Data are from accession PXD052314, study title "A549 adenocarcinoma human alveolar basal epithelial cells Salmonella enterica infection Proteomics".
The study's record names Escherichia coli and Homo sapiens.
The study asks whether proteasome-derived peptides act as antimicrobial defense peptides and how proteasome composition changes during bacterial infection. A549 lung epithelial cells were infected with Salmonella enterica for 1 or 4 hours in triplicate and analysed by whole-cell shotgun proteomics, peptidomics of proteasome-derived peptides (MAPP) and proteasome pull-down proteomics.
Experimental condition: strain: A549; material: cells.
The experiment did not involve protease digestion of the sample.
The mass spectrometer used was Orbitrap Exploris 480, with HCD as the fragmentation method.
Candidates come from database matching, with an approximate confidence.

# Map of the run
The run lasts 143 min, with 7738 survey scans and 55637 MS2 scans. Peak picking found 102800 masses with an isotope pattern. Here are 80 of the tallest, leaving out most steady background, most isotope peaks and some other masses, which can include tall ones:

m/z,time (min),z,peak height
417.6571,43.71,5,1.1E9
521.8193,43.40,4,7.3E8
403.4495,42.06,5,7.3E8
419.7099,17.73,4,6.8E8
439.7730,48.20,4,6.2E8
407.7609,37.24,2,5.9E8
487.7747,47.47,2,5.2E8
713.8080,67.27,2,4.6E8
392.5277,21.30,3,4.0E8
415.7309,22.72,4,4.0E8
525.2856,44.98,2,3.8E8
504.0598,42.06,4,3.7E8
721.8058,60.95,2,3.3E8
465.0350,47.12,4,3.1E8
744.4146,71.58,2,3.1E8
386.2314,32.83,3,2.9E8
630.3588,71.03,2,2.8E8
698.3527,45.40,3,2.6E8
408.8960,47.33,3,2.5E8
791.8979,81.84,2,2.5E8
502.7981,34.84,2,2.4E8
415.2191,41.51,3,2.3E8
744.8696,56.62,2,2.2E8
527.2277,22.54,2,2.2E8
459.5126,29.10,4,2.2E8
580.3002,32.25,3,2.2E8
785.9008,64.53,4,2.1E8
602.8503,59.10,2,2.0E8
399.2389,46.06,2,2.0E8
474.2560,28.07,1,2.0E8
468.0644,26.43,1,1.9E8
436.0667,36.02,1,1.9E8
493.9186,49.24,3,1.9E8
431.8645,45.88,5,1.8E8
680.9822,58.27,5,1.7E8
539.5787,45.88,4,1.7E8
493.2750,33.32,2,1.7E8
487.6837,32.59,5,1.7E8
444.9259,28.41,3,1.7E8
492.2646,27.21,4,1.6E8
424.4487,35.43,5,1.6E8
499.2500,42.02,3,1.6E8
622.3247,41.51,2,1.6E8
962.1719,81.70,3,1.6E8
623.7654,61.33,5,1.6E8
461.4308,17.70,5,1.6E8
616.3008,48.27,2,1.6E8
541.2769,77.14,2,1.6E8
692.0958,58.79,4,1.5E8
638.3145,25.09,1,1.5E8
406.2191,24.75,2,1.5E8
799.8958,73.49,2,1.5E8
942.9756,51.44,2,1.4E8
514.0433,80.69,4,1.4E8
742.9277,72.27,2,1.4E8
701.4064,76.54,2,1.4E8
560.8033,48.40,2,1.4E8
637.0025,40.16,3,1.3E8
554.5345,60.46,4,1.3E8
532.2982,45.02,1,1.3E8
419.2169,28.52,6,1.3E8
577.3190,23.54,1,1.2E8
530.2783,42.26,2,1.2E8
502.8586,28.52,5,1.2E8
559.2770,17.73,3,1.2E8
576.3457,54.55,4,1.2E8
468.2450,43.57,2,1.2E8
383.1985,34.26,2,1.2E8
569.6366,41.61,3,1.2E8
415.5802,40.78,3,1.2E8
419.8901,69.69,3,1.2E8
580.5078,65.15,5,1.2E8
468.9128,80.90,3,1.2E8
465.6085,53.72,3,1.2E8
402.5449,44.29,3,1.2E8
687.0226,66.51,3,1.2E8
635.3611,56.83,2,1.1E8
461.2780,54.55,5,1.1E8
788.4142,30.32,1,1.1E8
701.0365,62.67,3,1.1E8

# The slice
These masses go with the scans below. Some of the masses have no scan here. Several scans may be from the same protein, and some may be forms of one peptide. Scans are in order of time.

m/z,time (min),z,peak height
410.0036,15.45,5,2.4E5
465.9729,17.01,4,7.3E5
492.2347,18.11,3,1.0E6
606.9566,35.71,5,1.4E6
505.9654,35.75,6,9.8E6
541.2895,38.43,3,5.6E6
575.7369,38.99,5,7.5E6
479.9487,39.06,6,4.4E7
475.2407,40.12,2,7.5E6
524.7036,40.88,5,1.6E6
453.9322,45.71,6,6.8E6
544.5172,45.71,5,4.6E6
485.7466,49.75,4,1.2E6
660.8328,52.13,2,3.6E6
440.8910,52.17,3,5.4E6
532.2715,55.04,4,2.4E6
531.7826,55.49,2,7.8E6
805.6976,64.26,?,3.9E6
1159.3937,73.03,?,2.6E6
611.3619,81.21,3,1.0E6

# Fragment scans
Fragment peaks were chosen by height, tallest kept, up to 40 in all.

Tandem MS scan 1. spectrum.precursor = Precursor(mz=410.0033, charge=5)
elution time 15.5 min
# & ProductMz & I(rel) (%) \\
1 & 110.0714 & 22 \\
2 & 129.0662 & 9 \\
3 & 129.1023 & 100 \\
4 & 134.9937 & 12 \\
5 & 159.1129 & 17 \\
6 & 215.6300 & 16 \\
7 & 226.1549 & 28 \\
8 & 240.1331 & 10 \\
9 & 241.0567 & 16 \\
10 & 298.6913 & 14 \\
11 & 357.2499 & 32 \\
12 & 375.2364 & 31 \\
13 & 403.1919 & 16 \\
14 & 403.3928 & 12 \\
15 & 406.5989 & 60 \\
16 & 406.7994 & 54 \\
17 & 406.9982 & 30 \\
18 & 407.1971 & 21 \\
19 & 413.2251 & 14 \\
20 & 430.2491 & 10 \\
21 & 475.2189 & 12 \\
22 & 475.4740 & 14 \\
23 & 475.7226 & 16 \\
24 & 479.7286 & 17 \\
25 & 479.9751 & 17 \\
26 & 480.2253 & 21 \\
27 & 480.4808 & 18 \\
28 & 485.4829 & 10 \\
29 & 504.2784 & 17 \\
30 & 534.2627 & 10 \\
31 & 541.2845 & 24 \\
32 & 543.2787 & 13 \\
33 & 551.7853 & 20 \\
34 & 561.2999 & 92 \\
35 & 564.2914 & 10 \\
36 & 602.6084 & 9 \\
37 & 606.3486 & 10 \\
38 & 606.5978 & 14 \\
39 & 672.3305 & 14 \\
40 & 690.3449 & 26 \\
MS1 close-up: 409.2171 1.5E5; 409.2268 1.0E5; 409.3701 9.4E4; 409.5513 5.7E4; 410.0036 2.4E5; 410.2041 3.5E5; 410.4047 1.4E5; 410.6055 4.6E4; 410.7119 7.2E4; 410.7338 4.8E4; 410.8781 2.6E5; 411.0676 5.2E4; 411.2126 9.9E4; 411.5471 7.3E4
Candidate: KGEKEEEDKDDEEKPKI - possible, 60%
Protein: Heat shock protein HSP 90-beta (HSP90AB1, P08238) (or a close relative), if the peptide is right
Assignments:
m/z 298.6913: y5-H2O++
m/z 357.2499: y3+
m/z 406.5989: p-NH3^5
m/z 406.7994: p-NH3^5 M+1
m/z 406.9982: p-NH3^5 M+2
m/z 407.1971: p-NH3^5 M+3

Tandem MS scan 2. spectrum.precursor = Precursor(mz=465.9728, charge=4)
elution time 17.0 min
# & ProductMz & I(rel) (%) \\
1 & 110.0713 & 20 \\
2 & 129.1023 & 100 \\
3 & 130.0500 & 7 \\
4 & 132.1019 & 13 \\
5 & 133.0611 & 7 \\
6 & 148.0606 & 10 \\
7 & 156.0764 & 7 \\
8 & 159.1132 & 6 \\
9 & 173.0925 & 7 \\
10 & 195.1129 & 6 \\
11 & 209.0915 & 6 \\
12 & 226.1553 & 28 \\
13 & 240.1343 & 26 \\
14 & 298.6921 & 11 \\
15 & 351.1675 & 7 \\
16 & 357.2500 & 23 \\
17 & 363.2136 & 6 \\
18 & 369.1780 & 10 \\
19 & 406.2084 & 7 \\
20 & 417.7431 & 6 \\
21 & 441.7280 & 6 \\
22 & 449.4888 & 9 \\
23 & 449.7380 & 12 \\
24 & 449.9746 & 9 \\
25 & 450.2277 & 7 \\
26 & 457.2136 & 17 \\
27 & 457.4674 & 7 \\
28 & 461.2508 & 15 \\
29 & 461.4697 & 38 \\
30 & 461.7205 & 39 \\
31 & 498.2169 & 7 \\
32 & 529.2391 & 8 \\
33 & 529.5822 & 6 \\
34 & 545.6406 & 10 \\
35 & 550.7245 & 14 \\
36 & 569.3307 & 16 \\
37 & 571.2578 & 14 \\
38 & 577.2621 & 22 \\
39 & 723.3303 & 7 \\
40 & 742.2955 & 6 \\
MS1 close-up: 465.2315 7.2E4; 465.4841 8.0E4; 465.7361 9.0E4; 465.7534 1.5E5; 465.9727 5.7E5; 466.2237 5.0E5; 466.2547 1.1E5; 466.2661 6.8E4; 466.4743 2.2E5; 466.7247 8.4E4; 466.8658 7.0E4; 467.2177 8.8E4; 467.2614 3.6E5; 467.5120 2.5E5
Candidate: EKEEEDKDDEEKPKI - possible, 60%
Protein: Heat shock protein HSP 90-beta (HSP90AB1, P08238) (or a close relative), if the peptide is right
Assignments:
m/z 132.1019: y1+
m/z 240.1343: b2-H2O+
m/z 298.6921: y5-H2O++
m/z 357.2500: y3+
m/z 363.2136: y6-H2O++
m/z 369.1780: b3-H2O+
m/z 406.2084: y10+++
m/z 461.4697: p-H2O++++
m/z 461.7205: p-NH3++++
m/z 498.2169: b4-H2O+
m/z 550.7245: b9-H2O++
m/z 577.2621: b14+++
m/z 742.2955: b6-H2O+

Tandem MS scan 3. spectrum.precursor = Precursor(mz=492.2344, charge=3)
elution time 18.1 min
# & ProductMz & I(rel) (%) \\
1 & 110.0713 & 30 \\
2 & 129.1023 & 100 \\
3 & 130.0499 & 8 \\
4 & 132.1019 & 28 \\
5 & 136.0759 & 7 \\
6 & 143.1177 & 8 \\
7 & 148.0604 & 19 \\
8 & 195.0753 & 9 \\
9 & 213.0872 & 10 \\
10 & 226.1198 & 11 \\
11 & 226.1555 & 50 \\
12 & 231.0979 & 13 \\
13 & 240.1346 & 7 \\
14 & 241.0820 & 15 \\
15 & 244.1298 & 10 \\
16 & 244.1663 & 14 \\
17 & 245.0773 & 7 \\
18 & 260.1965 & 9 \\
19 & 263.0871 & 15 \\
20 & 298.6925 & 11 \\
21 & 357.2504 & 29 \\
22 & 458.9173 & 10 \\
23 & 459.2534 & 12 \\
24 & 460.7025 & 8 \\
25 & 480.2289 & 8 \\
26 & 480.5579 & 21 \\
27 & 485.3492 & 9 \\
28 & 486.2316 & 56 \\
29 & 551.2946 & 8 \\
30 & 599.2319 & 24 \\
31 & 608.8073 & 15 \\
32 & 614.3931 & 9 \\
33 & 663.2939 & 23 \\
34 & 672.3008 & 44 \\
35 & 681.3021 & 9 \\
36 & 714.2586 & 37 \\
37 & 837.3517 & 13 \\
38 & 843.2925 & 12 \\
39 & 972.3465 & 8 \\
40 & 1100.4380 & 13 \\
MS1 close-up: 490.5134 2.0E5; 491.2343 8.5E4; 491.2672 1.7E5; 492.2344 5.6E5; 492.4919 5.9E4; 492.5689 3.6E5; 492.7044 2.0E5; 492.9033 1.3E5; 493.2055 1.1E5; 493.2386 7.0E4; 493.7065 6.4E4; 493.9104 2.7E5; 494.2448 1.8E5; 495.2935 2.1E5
Candidate: EEDKDDEEKPKI - confident, 99%
Protein: Heat shock protein HSP 90-beta (HSP90AB1, P08238) (or a close relative)
Assignments:
m/z 132.1019: y1+
m/z 226.1555: internal KP
m/z 231.0979: a2+
m/z 241.0820: b2-H2O+
m/z 244.1298: internal DK
m/z 245.0773: internal ED
m/z 260.1965: y2+
m/z 298.6925: y5-H2O++
m/z 357.2504: y3+
m/z 485.3492: y4+
m/z 486.2316: p-H2O+++
m/z 551.2946: y9++
m/z 599.2319: b5-H2O+
m/z 608.8073: y10++
m/z 614.3931: y5+
m/z 663.2939: b11-H2O++
m/z 672.3008: b11++
m/z 714.2586: b6-H2O+
m/z 843.2925: b7-H2O+
m/z 972.3465: b8-H2O+
m/z 1100.4380: b9-H2O+

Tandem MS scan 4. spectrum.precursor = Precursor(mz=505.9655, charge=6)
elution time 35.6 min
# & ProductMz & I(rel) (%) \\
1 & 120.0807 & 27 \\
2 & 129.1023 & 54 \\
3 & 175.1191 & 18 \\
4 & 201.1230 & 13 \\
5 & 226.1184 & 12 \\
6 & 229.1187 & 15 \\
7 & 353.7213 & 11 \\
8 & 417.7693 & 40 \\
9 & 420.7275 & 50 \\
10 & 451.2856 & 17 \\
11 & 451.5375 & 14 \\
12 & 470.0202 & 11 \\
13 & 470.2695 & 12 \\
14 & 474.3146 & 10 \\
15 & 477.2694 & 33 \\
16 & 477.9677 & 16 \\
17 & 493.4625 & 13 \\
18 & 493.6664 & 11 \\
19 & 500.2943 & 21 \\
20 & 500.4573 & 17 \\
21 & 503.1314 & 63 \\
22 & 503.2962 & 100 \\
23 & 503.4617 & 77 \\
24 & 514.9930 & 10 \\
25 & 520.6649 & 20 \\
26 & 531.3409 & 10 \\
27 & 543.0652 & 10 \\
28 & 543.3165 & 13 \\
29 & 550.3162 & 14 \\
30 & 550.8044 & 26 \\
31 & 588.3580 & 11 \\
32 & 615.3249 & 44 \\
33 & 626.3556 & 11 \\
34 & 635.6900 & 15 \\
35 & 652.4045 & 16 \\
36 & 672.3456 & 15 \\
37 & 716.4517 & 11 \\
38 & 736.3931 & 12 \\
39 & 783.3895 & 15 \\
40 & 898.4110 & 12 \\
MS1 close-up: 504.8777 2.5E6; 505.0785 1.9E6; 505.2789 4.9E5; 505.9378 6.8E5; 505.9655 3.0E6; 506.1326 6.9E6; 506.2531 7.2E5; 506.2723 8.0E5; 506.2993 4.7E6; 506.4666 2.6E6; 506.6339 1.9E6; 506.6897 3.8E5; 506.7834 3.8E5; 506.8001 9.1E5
Candidate: PRRAPFDLFENKKKKNNIKLYVRR - confident, 99%
Protein: Heat shock protein HSP 90-beta (HSP90AB1, P08238) (or a close relative)
Assignments:
m/z 120.0807: imm(F)
m/z 175.1191: y1+
m/z 201.1230: internal DL-CO
m/z 229.1187: internal DL
m/z 353.7213: y5++
m/z 417.7693: y6++
m/z 420.7275: b7++
m/z 470.2695: internal KNNI
m/z 474.3146: y7++
m/z 477.2694: b8++
m/z 477.9677: y11+++
m/z 503.1314: p-NH3^6
m/z 503.2962: p-NH3^6 M+1
m/z 503.4617: p-NH3^6 M+2
m/z 520.6649: y12+++
m/z 550.8044: b9++
m/z 588.3580: y9++
m/z 615.3249: b10++
m/z 652.4045: y10++
m/z 672.3456: b11++
m/z 716.4517: y11++
m/z 736.3931: b12++

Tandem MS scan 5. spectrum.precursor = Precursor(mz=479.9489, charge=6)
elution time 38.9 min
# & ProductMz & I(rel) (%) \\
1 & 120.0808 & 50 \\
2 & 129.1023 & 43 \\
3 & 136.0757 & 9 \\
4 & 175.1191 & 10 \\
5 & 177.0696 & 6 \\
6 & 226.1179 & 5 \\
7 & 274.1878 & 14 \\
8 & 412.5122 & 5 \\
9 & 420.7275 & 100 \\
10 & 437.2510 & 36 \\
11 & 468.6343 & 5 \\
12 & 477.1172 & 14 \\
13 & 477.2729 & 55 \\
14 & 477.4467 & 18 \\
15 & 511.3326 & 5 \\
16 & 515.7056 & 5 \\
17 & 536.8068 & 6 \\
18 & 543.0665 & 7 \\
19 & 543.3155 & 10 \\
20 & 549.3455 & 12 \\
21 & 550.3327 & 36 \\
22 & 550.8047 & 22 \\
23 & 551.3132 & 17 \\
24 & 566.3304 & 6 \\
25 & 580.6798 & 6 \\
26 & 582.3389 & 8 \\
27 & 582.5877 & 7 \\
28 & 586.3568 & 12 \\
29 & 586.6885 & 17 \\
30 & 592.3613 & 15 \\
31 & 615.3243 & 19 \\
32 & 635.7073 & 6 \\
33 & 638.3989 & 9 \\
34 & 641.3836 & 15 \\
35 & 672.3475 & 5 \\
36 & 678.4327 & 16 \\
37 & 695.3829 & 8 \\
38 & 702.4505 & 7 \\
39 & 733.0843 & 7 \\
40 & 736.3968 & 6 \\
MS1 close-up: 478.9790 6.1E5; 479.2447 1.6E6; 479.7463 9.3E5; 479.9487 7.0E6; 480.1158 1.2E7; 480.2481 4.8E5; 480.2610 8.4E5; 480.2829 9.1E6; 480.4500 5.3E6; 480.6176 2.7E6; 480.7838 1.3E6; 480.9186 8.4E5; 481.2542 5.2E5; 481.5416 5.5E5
Against scan 4, the neutral mass is about 156.10 Da lighter. Shared peaks include that scan's b7++, b8++, b9++, b10++, b11++, b12++ and y1+. Shifted by that mass, divided by the ion's charge: that scan's y11++ to 638.3989 (y10++ here), y12+++ to 468.6343 (y11+++ here).
Candidate: PRRAPFDLFENKKKKNNIKLYVR - confident, 99%
Protein: Heat shock protein HSP 90-beta (HSP90AB1, P08238) (or a close relative)
Assignments:
m/z 120.0808: imm(F)
m/z 136.0757: imm(Y)
m/z 175.1191: y1+
m/z 274.1878: y2+
m/z 420.7275: b7++
m/z 437.2510: y3+
m/z 468.6343: y11+++
m/z 477.1172: p-NH3^6
m/z 477.2729: b8++
m/z 511.3326: y12+++
m/z 549.3455: y13+++
m/z 550.3327: y4+
m/z 550.8047: b9++
m/z 592.3613: y14+++
m/z 615.3243: b10++
m/z 638.3989: y10++
m/z 641.3836: y15+++
m/z 672.3475: b11++
m/z 678.4327: y5+
m/z 695.3829: b17+++
m/z 702.4505: y11++
m/z 733.0843: b18+++
m/z 736.3968: b12++

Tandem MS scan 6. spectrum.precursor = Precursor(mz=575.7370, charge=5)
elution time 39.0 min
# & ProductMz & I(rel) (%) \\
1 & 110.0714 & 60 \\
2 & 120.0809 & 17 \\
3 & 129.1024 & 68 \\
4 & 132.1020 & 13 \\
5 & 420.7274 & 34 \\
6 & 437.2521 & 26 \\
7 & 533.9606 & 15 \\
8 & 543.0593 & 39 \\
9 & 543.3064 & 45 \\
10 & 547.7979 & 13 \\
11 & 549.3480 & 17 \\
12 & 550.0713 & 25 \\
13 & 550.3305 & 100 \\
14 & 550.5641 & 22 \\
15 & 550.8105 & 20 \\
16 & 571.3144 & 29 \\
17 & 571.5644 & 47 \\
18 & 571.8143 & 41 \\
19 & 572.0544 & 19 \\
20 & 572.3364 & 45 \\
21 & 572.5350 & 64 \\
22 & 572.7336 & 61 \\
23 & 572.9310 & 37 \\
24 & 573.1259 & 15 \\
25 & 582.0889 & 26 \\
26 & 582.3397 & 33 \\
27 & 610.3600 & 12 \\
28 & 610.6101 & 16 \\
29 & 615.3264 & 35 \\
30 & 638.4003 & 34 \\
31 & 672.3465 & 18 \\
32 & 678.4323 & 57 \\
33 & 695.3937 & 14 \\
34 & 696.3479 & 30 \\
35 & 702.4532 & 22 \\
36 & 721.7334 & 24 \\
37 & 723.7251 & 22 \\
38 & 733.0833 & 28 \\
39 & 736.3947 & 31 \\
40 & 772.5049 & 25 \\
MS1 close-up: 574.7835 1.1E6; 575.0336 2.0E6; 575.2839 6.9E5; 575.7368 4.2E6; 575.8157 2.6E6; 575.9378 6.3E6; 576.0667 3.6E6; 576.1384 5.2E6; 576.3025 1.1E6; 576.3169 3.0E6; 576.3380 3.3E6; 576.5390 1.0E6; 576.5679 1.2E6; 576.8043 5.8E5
The same neutral mass as scan 5, in a different charge state and at about the same time. Recurring here: scan 5's b17+++, b18+++, y3+, y4+, y5+, y10++, y11++ and y13+++.
Candidate: PRRAPFDLFENKKKKNNIKLYVR - probable, 90%
Protein: Heat shock protein HSP 90-beta (HSP90AB1, P08238) (or a close relative)
Assignments:
m/z 120.0809: imm(F)
m/z 420.7274: b7++
m/z 437.2521: y3+
m/z 533.9606: b13+++
m/z 549.3480: y13+++
m/z 550.3305: y4+
m/z 550.8105: b9++
m/z 572.3364: p-NH3^5
m/z 572.5350: p-NH3^5 M+1
m/z 572.7336: p-NH3^5 M+2
m/z 572.9310: p-NH3^5 M+3
m/z 615.3264: b10++
m/z 638.4003: y10++
m/z 672.3465: b11++
m/z 678.4323: y5+
m/z 695.3937: b17+++
m/z 702.4532: y11++
m/z 733.0833: b18+++
m/z 736.3947: b12++

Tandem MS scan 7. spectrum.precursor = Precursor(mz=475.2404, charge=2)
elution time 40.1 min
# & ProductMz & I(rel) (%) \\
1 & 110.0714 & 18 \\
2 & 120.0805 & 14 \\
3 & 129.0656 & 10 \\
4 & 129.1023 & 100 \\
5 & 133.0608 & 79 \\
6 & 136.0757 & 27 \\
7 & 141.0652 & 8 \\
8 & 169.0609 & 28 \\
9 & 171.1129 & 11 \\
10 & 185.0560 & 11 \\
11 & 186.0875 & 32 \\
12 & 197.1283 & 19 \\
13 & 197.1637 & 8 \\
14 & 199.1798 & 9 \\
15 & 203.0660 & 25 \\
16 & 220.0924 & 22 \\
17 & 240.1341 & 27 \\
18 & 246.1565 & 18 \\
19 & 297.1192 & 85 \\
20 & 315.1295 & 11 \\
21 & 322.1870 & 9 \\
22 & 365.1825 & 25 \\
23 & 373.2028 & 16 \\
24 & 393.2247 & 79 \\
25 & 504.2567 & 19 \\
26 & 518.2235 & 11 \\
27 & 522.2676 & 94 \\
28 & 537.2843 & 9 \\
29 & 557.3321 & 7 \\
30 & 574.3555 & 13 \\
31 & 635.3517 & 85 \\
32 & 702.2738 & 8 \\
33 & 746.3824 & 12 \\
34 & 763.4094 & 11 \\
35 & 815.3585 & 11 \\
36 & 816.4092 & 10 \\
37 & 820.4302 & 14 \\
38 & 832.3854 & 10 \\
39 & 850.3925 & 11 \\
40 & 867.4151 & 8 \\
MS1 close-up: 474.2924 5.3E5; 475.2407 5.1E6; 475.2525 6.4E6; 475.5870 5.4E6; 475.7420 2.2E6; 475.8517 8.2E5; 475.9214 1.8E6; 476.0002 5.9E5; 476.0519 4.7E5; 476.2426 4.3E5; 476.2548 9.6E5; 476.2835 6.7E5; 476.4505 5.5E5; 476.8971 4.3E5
Candidate: EGQLEFRA - confident, 99%
Protein: Heat shock protein HSP 90-beta (HSP90AB1, P08238) (or a close relative)
Assignments:
m/z 120.0805: imm(F)
m/z 169.0609: b2-H2O+
m/z 186.0875: internal GQ
m/z 246.1565: y2+
m/z 297.1192: b3-H2O+
m/z 315.1295: b3+
m/z 373.2028: y6-H2O++
m/z 393.2247: y3+
m/z 504.2567: y4-H2O+
m/z 522.2676: y4+
m/z 635.3517: y5+
m/z 746.3824: y6-NH3+
m/z 763.4094: y6+
m/z 820.4302: y7+

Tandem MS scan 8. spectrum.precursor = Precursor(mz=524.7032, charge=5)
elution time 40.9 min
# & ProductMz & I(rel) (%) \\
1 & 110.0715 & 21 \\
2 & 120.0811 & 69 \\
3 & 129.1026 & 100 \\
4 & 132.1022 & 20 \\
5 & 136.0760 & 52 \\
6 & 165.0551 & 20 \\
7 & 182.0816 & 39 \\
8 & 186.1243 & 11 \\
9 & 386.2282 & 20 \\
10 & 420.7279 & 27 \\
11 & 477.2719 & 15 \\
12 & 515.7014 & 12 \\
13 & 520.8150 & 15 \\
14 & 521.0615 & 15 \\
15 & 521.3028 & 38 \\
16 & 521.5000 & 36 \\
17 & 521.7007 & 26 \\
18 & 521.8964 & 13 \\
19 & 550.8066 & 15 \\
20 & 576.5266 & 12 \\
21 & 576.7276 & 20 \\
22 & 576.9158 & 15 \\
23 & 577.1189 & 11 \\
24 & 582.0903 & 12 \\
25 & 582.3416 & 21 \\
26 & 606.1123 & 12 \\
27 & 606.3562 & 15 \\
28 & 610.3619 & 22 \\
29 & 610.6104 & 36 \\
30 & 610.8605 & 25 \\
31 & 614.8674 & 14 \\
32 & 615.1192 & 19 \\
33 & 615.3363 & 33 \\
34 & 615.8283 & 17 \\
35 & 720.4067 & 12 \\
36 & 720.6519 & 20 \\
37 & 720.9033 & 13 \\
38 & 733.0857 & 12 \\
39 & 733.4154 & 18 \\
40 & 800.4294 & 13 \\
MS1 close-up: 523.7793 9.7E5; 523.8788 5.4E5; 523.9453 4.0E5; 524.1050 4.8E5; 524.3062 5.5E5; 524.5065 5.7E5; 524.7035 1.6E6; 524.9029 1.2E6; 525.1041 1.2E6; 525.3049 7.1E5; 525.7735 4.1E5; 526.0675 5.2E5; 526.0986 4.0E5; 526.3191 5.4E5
Compared with scan 6, the neutral mass is about 255.17 Da lighter. The peaks in common include scan 6's b7++, b9++ and b18+++. Shifted by that mass: scan 6's y3+ to 182.0816 (y1+ here).
Candidate: PRRAPFDLFENKKKKNNIKLY - probable, 90%
Protein: Heat shock protein HSP 90-beta (HSP90AB1, P08238) (or a close relative)
Assignments:
m/z 120.0811: imm(F)
m/z 136.0760: imm(Y)
m/z 182.0816: y1+
m/z 420.7279: b7++
m/z 477.2719: b8++
m/z 521.3028: p-NH3^5
m/z 521.5000: p-NH3^5 M+1
m/z 521.7007: p-NH3^5 M+2
m/z 521.8964: p-NH3^5 M+3
m/z 550.8066: b9++
m/z 733.0857: b18+++
m/z 733.4154: b18+++ M+1

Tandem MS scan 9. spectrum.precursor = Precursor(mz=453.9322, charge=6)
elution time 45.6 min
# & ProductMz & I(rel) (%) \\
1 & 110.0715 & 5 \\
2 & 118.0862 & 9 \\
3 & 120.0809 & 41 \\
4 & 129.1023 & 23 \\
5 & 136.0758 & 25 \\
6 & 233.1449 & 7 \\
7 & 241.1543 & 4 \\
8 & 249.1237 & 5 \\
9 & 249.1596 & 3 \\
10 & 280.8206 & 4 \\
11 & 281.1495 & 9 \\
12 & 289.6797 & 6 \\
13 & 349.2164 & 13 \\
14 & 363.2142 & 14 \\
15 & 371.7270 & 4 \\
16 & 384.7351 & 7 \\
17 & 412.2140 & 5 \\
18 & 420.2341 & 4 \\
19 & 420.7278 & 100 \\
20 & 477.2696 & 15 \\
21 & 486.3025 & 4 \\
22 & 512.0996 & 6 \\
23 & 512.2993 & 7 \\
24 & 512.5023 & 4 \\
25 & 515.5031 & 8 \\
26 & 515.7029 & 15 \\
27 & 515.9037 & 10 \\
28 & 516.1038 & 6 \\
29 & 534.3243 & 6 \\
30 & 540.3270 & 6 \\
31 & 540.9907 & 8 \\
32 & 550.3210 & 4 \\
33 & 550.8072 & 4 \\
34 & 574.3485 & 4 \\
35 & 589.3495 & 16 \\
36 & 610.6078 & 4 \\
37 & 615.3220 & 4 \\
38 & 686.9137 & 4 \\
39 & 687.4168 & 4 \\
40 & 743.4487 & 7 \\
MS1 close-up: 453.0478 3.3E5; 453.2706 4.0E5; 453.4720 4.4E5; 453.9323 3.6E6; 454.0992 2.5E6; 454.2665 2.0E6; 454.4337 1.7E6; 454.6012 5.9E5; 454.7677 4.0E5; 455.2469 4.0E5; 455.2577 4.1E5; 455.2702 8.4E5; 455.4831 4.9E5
Against scan 8, this peptide measures about 99.07 Da heavier. Recurring here: that scan's b7++, b8++ and b9++. Shifted by that mass: that scan's y1+ to 281.1495 (y2+ here).
Candidate: PRRAPFDLFENKKKKNNIKLYV - probable, 90%
Protein: Heat shock protein HSP 90-beta (HSP90AB1, P08238) (or a close relative)
Assignments:
m/z 118.0862: y1+
m/z 120.0809: imm(F)
m/z 136.0758: imm(Y)
m/z 241.1543: b4++
m/z 280.8206: b7+++
m/z 281.1495: y2+
m/z 289.6797: b5++
m/z 363.2142: b6++
m/z 412.2140: b7-NH3++
m/z 420.7278: b7++
m/z 477.2696: b8++
m/z 540.3270: y13+++
m/z 550.8072: b9++
m/z 589.3495: y14+++
m/z 615.3220: b10++

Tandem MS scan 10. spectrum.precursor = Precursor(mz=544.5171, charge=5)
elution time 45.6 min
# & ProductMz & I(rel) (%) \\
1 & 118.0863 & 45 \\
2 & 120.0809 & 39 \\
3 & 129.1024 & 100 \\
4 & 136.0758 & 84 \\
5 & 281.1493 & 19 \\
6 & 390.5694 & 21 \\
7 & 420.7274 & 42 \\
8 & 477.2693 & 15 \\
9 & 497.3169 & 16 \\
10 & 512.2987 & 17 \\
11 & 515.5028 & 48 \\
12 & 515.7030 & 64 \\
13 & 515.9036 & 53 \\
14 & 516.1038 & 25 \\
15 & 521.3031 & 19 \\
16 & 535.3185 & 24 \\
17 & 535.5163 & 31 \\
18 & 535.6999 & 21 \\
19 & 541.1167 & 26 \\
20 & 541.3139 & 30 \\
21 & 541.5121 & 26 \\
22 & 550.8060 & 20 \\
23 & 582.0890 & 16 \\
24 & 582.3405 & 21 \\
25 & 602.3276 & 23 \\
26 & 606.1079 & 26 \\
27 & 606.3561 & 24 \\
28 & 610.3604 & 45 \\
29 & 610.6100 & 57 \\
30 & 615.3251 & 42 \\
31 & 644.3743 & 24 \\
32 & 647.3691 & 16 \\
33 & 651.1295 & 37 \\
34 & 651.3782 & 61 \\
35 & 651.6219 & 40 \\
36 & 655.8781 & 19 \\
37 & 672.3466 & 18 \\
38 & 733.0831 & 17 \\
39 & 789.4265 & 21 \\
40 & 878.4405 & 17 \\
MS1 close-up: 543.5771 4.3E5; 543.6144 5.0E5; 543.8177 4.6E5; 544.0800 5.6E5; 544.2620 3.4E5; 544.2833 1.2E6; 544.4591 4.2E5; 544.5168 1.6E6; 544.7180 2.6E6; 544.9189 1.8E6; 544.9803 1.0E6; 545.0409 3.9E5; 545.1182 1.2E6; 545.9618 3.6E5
The same neutral mass as scan 9, in a different charge state and at about the same time. Recurring here: that scan's b7++, b8++, b9++, b10++, y1+ and y2+.
Candidate: PRRAPFDLFENKKKKNNIKLYV - probable, 90%
Protein: Heat shock protein HSP 90-beta (HSP90AB1, P08238) (or a close relative)
Assignments:
m/z 118.0863: y1+
m/z 120.0809: imm(F)
m/z 136.0758: imm(Y)
m/z 281.1493: y2+
m/z 420.7274: b7++
m/z 477.2693: b8++
m/z 497.3169: y12+++
m/z 541.1167: p-NH3^5
m/z 541.3139: p-NH3^5 M+1
m/z 541.5121: p-NH3^5 M+2
m/z 550.8060: b9++
m/z 615.3251: b10++
m/z 672.3466: b11++
m/z 733.0831: b18+++

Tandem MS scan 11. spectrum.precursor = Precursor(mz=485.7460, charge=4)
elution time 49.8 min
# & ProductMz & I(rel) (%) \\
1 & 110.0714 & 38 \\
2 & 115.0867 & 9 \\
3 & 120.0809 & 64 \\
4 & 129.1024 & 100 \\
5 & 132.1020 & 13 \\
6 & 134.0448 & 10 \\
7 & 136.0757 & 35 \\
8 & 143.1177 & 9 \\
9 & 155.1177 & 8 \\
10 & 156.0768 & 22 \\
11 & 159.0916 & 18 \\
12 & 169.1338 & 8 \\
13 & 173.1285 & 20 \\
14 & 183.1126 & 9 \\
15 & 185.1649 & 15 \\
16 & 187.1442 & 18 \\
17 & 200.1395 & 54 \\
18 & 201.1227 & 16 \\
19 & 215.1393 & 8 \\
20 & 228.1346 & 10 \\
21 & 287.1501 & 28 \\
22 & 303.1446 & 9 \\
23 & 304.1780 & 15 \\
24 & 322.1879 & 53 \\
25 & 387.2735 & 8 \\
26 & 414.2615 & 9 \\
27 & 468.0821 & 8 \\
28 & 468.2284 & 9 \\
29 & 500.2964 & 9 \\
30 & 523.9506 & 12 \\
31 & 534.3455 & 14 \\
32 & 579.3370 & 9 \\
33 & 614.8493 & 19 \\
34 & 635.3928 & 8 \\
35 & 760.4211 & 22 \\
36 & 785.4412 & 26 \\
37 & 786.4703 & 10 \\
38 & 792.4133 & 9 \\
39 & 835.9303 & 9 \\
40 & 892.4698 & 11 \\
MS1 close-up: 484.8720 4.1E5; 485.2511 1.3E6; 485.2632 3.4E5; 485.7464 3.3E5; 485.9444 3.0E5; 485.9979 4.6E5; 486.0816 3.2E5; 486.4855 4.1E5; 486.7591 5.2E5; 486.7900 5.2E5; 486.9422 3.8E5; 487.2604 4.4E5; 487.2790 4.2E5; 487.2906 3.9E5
Candidate: KSLTNDWEDHLAVKHF - possible, 60%
Protein: Heat shock protein HSP 90-beta (HSP90AB1, P08238) (or a close relative), if the peptide is right
Assignments:
m/z 110.0714: imm(H)
m/z 120.0809: imm(F)
m/z 159.0916: imm(W)
m/z 201.1227: y5+++
m/z 303.1446: y2+

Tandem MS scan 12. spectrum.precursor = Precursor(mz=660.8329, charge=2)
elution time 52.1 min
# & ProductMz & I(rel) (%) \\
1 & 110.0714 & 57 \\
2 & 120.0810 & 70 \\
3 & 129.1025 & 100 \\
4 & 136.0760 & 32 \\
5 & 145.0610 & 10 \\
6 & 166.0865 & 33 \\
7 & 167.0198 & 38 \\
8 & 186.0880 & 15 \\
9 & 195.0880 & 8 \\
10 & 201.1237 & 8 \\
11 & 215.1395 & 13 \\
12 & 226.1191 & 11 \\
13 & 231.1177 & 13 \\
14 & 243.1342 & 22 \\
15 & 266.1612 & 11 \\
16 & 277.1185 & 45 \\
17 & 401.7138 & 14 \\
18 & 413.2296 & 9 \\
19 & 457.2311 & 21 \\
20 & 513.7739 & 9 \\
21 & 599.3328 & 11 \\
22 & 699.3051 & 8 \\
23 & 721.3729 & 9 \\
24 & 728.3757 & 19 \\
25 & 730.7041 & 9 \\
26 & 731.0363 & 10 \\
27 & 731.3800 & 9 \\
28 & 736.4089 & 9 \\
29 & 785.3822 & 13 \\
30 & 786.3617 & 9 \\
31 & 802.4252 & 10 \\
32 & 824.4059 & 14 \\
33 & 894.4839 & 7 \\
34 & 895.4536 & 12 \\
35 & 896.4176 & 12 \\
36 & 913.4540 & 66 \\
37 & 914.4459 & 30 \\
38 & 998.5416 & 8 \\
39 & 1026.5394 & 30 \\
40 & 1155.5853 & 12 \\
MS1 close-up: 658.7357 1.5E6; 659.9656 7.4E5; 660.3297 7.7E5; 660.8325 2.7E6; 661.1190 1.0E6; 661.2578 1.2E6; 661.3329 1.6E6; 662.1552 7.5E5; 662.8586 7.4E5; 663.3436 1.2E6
Candidate: KHFSVEGQLEF - confident, 99%
Protein: Heat shock protein HSP 90-beta (HSP90AB1, P08238) (or a close relative)
Assignments:
m/z 110.0714: imm(H)
m/z 120.0810: imm(F)
m/z 166.0865: y1+
m/z 186.0880: internal GQ
m/z 215.1395: internal LE-CO
m/z 243.1342: internal LE
m/z 266.1612: b2+
m/z 277.1185: y2-H2O+
m/z 413.2296: b3+
m/z 457.2311: b8++
m/z 513.7739: b9++
m/z 599.3328: b5+
m/z 728.3757: b6+
m/z 895.4536: b8-H2O+
m/z 913.4540: b8+
m/z 998.5416: a9+
m/z 1026.5394: b9+
m/z 1155.5853: b10+

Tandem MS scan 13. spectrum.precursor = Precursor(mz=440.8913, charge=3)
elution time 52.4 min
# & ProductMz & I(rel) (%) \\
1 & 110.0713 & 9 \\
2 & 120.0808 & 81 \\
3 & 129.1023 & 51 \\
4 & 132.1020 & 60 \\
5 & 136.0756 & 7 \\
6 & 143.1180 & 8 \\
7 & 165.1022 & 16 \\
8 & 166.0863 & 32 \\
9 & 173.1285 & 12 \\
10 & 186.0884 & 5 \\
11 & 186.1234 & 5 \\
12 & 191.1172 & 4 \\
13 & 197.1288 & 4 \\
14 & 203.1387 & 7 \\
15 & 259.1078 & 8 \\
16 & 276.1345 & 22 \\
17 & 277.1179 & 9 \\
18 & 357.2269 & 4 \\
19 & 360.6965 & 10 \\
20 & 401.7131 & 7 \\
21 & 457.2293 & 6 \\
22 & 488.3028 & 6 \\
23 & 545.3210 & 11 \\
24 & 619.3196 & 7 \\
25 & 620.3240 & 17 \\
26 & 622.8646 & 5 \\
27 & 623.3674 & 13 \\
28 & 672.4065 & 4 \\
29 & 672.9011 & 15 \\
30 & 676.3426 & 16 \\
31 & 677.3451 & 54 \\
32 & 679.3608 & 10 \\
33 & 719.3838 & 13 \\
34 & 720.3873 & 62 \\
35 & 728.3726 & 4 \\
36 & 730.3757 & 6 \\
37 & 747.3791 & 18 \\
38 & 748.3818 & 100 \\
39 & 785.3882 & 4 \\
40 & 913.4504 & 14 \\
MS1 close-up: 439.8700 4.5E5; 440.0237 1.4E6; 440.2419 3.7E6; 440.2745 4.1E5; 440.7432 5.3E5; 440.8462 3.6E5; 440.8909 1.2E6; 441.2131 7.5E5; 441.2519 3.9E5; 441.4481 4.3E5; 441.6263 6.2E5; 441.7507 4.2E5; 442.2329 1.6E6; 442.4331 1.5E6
The same neutral mass as scan 12, in a different charge state and at about the same time. Recurring here: scan 12's b6+, b8+, b8++ and y1+.
Candidate: KHFSVEGQLEF - probable, 90%
Protein: Heat shock protein HSP 90-beta (HSP90AB1, P08238) (or a close relative)
Assignments:
m/z 110.0713: imm(H)
m/z 120.0808: imm(F)
m/z 166.0863: y1+
m/z 277.1179: y2-H2O+
m/z 457.2293: b8++
m/z 728.3726: b6+
m/z 785.3882: b7+
m/z 913.4504: b8+

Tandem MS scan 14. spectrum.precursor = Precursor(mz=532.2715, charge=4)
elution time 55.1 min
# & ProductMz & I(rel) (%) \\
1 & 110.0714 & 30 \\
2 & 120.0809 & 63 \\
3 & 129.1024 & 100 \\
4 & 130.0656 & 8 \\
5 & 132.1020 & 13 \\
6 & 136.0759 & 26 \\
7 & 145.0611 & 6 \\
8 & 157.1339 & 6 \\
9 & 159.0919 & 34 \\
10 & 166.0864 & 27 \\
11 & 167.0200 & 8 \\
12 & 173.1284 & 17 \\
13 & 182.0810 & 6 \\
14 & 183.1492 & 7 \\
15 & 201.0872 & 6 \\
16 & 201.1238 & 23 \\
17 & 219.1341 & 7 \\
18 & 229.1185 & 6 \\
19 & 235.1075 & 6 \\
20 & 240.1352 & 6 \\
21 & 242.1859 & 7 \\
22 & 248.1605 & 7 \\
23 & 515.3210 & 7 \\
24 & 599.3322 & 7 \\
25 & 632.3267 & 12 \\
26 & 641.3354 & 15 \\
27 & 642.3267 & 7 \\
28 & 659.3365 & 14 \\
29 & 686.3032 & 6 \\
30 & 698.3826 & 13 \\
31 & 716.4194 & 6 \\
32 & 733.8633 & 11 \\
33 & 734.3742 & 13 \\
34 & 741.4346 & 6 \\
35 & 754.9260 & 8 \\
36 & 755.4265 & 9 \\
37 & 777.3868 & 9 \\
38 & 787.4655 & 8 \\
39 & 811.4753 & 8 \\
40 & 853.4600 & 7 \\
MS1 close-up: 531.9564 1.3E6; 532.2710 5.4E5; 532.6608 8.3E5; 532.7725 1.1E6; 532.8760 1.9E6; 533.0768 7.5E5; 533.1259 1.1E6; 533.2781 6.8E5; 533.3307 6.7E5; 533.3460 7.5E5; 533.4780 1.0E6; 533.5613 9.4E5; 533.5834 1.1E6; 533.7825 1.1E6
Candidate: KSLTNDWEDHLAVKHFSV - possible, 60%
Protein: Heat shock protein HSP 90-beta (HSP90AB1, P08238) (or a close relative), if the peptide is right
Assignments:
m/z 110.0714: imm(H)
m/z 120.0809: imm(F)
m/z 159.0919: imm(W)
m/z 599.3322: y5-H2O+
m/z 632.3267: y11-H2O++
m/z 641.3354: y11++
m/z 659.3365: b6+
m/z 716.4194: y6+
m/z 734.3742: y12++

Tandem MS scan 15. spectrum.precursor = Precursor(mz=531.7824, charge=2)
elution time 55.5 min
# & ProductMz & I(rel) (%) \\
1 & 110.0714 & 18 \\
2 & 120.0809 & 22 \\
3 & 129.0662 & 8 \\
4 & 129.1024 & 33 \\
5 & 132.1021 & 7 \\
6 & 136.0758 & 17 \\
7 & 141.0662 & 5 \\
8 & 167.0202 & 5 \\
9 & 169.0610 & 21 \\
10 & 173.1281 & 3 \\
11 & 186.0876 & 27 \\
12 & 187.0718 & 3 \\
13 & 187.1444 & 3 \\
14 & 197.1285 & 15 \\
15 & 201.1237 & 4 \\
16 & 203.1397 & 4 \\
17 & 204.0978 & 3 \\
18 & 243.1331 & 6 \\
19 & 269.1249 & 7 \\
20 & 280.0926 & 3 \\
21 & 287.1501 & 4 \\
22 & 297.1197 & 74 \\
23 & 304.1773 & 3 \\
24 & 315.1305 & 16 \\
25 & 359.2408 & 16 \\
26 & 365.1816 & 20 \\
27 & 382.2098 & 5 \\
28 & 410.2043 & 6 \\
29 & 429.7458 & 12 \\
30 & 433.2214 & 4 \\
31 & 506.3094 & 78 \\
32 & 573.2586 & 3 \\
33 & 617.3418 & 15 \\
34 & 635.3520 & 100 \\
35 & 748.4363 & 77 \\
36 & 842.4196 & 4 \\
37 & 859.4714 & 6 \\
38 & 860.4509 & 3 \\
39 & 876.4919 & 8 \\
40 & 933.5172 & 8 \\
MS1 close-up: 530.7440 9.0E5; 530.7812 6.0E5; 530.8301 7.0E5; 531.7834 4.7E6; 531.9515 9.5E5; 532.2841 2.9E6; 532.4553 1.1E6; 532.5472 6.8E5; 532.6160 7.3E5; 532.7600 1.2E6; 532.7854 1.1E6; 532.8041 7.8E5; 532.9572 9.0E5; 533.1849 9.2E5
Against scan 7, the neutral mass is about 113.08 Da heavier. Recurring here: that scan's b3+. Moved by the same mass: scan 7's y2+ to 359.2408 (y3+ here), y3+ to 506.3094 (y4+ here), y4+ to 635.3520 (y5+ here), y5+ to 748.4363 (y6+ here), y6+ to 876.4919 (y7+ here).
Candidate: EGQLEFRAL - confident, 99%
Protein: Heat shock protein HSP 90-beta (HSP90AB1, P08238) (or a close relative)
Assignments:
m/z 120.0809: imm(F)
m/z 132.1021: y1+
m/z 169.0610: b2-H2O+
m/z 186.0876: internal GQ
m/z 187.0718: b2+
m/z 203.1397: y2+
m/z 243.1331: internal LE
m/z 297.1197: b3-H2O+
m/z 304.1773: internal FR
m/z 315.1305: b3+
m/z 359.2408: y3+
m/z 410.2043: b4-H2O+
m/z 429.7458: y7-H2O++
m/z 433.2214: internal EFR
m/z 506.3094: y4+
m/z 617.3418: y5-H2O+
m/z 635.3520: y5+
m/z 748.4363: y6+
m/z 842.4196: b7-H2O+
m/z 859.4714: y7-NH3+
m/z 876.4919: y7+
m/z 933.5172: y8+

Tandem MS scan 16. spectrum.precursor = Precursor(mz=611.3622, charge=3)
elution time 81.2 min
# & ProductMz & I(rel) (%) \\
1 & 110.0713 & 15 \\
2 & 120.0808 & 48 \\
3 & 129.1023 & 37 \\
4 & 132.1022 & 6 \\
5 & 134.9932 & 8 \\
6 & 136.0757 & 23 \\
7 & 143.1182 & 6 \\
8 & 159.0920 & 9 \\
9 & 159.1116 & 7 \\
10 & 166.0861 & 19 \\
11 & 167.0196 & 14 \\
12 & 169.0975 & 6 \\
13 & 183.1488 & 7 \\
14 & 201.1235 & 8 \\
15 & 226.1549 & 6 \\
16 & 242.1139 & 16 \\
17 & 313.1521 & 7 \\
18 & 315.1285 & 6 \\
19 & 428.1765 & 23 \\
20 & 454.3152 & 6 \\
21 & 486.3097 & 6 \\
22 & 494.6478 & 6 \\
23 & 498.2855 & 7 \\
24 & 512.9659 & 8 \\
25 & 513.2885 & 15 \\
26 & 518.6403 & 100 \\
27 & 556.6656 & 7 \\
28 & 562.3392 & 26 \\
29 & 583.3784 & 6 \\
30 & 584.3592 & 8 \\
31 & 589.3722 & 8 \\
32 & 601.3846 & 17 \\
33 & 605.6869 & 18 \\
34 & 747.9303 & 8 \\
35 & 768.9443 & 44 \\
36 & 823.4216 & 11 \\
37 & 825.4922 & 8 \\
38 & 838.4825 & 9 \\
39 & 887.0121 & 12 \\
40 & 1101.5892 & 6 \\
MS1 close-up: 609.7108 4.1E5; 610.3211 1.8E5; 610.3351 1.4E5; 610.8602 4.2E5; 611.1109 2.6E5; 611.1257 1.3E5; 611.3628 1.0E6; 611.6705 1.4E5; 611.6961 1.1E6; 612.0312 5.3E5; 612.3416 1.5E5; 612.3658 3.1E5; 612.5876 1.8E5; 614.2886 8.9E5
Candidate: RALLFIPRRAPFDLF - probable, 90%
Protein: Heat shock protein HSP 90-beta (HSP90AB1, P08238)
Assignments:
m/z 120.0808: imm(F)
m/z 166.0861: y1+
m/z 454.3152: b4+
m/z 583.3784: b5-H2O+
m/z 584.3592: b5-NH3+
m/z 589.3722: b10-NH3++
m/z 601.3846: b5+
m/z 605.6869: p-NH3+++
m/z 768.9443: b13-NH3++
m/z 825.4922: b14-NH3++
m/z 838.4825: y14++
m/z 1101.5892: y9-NH3+

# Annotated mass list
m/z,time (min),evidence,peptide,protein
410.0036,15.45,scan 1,KGEKEEEDKDDEEKPKI (uncertain),"HSP90AB1 (or a close relative), if the peptide is right"
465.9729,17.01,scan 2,EKEEEDKDDEEKPKI (uncertain),"HSP90AB1 (or a close relative), if the peptide is right"
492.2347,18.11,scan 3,EEDKDDEEKPKI,HSP90AB1 (or a close relative)
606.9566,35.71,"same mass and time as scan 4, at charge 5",PRRAPFDLFENKKKKNNIKLYVRR,HSP90AB1 (or a close relative)
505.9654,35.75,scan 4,PRRAPFDLFENKKKKNNIKLYVRR,HSP90AB1 (or a close relative)
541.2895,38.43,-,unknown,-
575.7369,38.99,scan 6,PRRAPFDLFENKKKKNNIKLYVR,HSP90AB1 (or a close relative)
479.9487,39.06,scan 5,PRRAPFDLFENKKKKNNIKLYVR,HSP90AB1 (or a close relative)
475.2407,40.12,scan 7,EGQLEFRA,HSP90AB1 (or a close relative)
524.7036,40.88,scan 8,PRRAPFDLFENKKKKNNIKLY,HSP90AB1 (or a close relative)
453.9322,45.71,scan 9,PRRAPFDLFENKKKKNNIKLYV,HSP90AB1 (or a close relative)
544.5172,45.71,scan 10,PRRAPFDLFENKKKKNNIKLYV,HSP90AB1 (or a close relative)
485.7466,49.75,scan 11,KSLTNDWEDHLAVKHF (uncertain),"HSP90AB1 (or a close relative), if the peptide is right"
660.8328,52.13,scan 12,KHFSVEGQLEF,HSP90AB1 (or a close relative)
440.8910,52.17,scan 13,KHFSVEGQLEF,HSP90AB1 (or a close relative)
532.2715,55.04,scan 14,KSLTNDWEDHLAVKHFSV (uncertain),"HSP90AB1 (or a close relative), if the peptide is right"
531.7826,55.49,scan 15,EGQLEFRAL,HSP90AB1 (or a close relative)
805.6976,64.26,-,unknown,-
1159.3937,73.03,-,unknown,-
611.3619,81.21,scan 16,RALLFIPRRAPFDLF,HSP90AB1

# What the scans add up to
- Scans 3, 4, 5, 6, 7, 8, 9, 10, 12, 13, 15 and 16: 9 peptides of Heat shock protein HSP 90-beta (HSP90AB1, P08238). These scans cover residues 239-250 and 319-359 of its 724 residues. 8 of the peptides could also come from a close relative. Scans 1, 2, 11 and 14 may belong here too.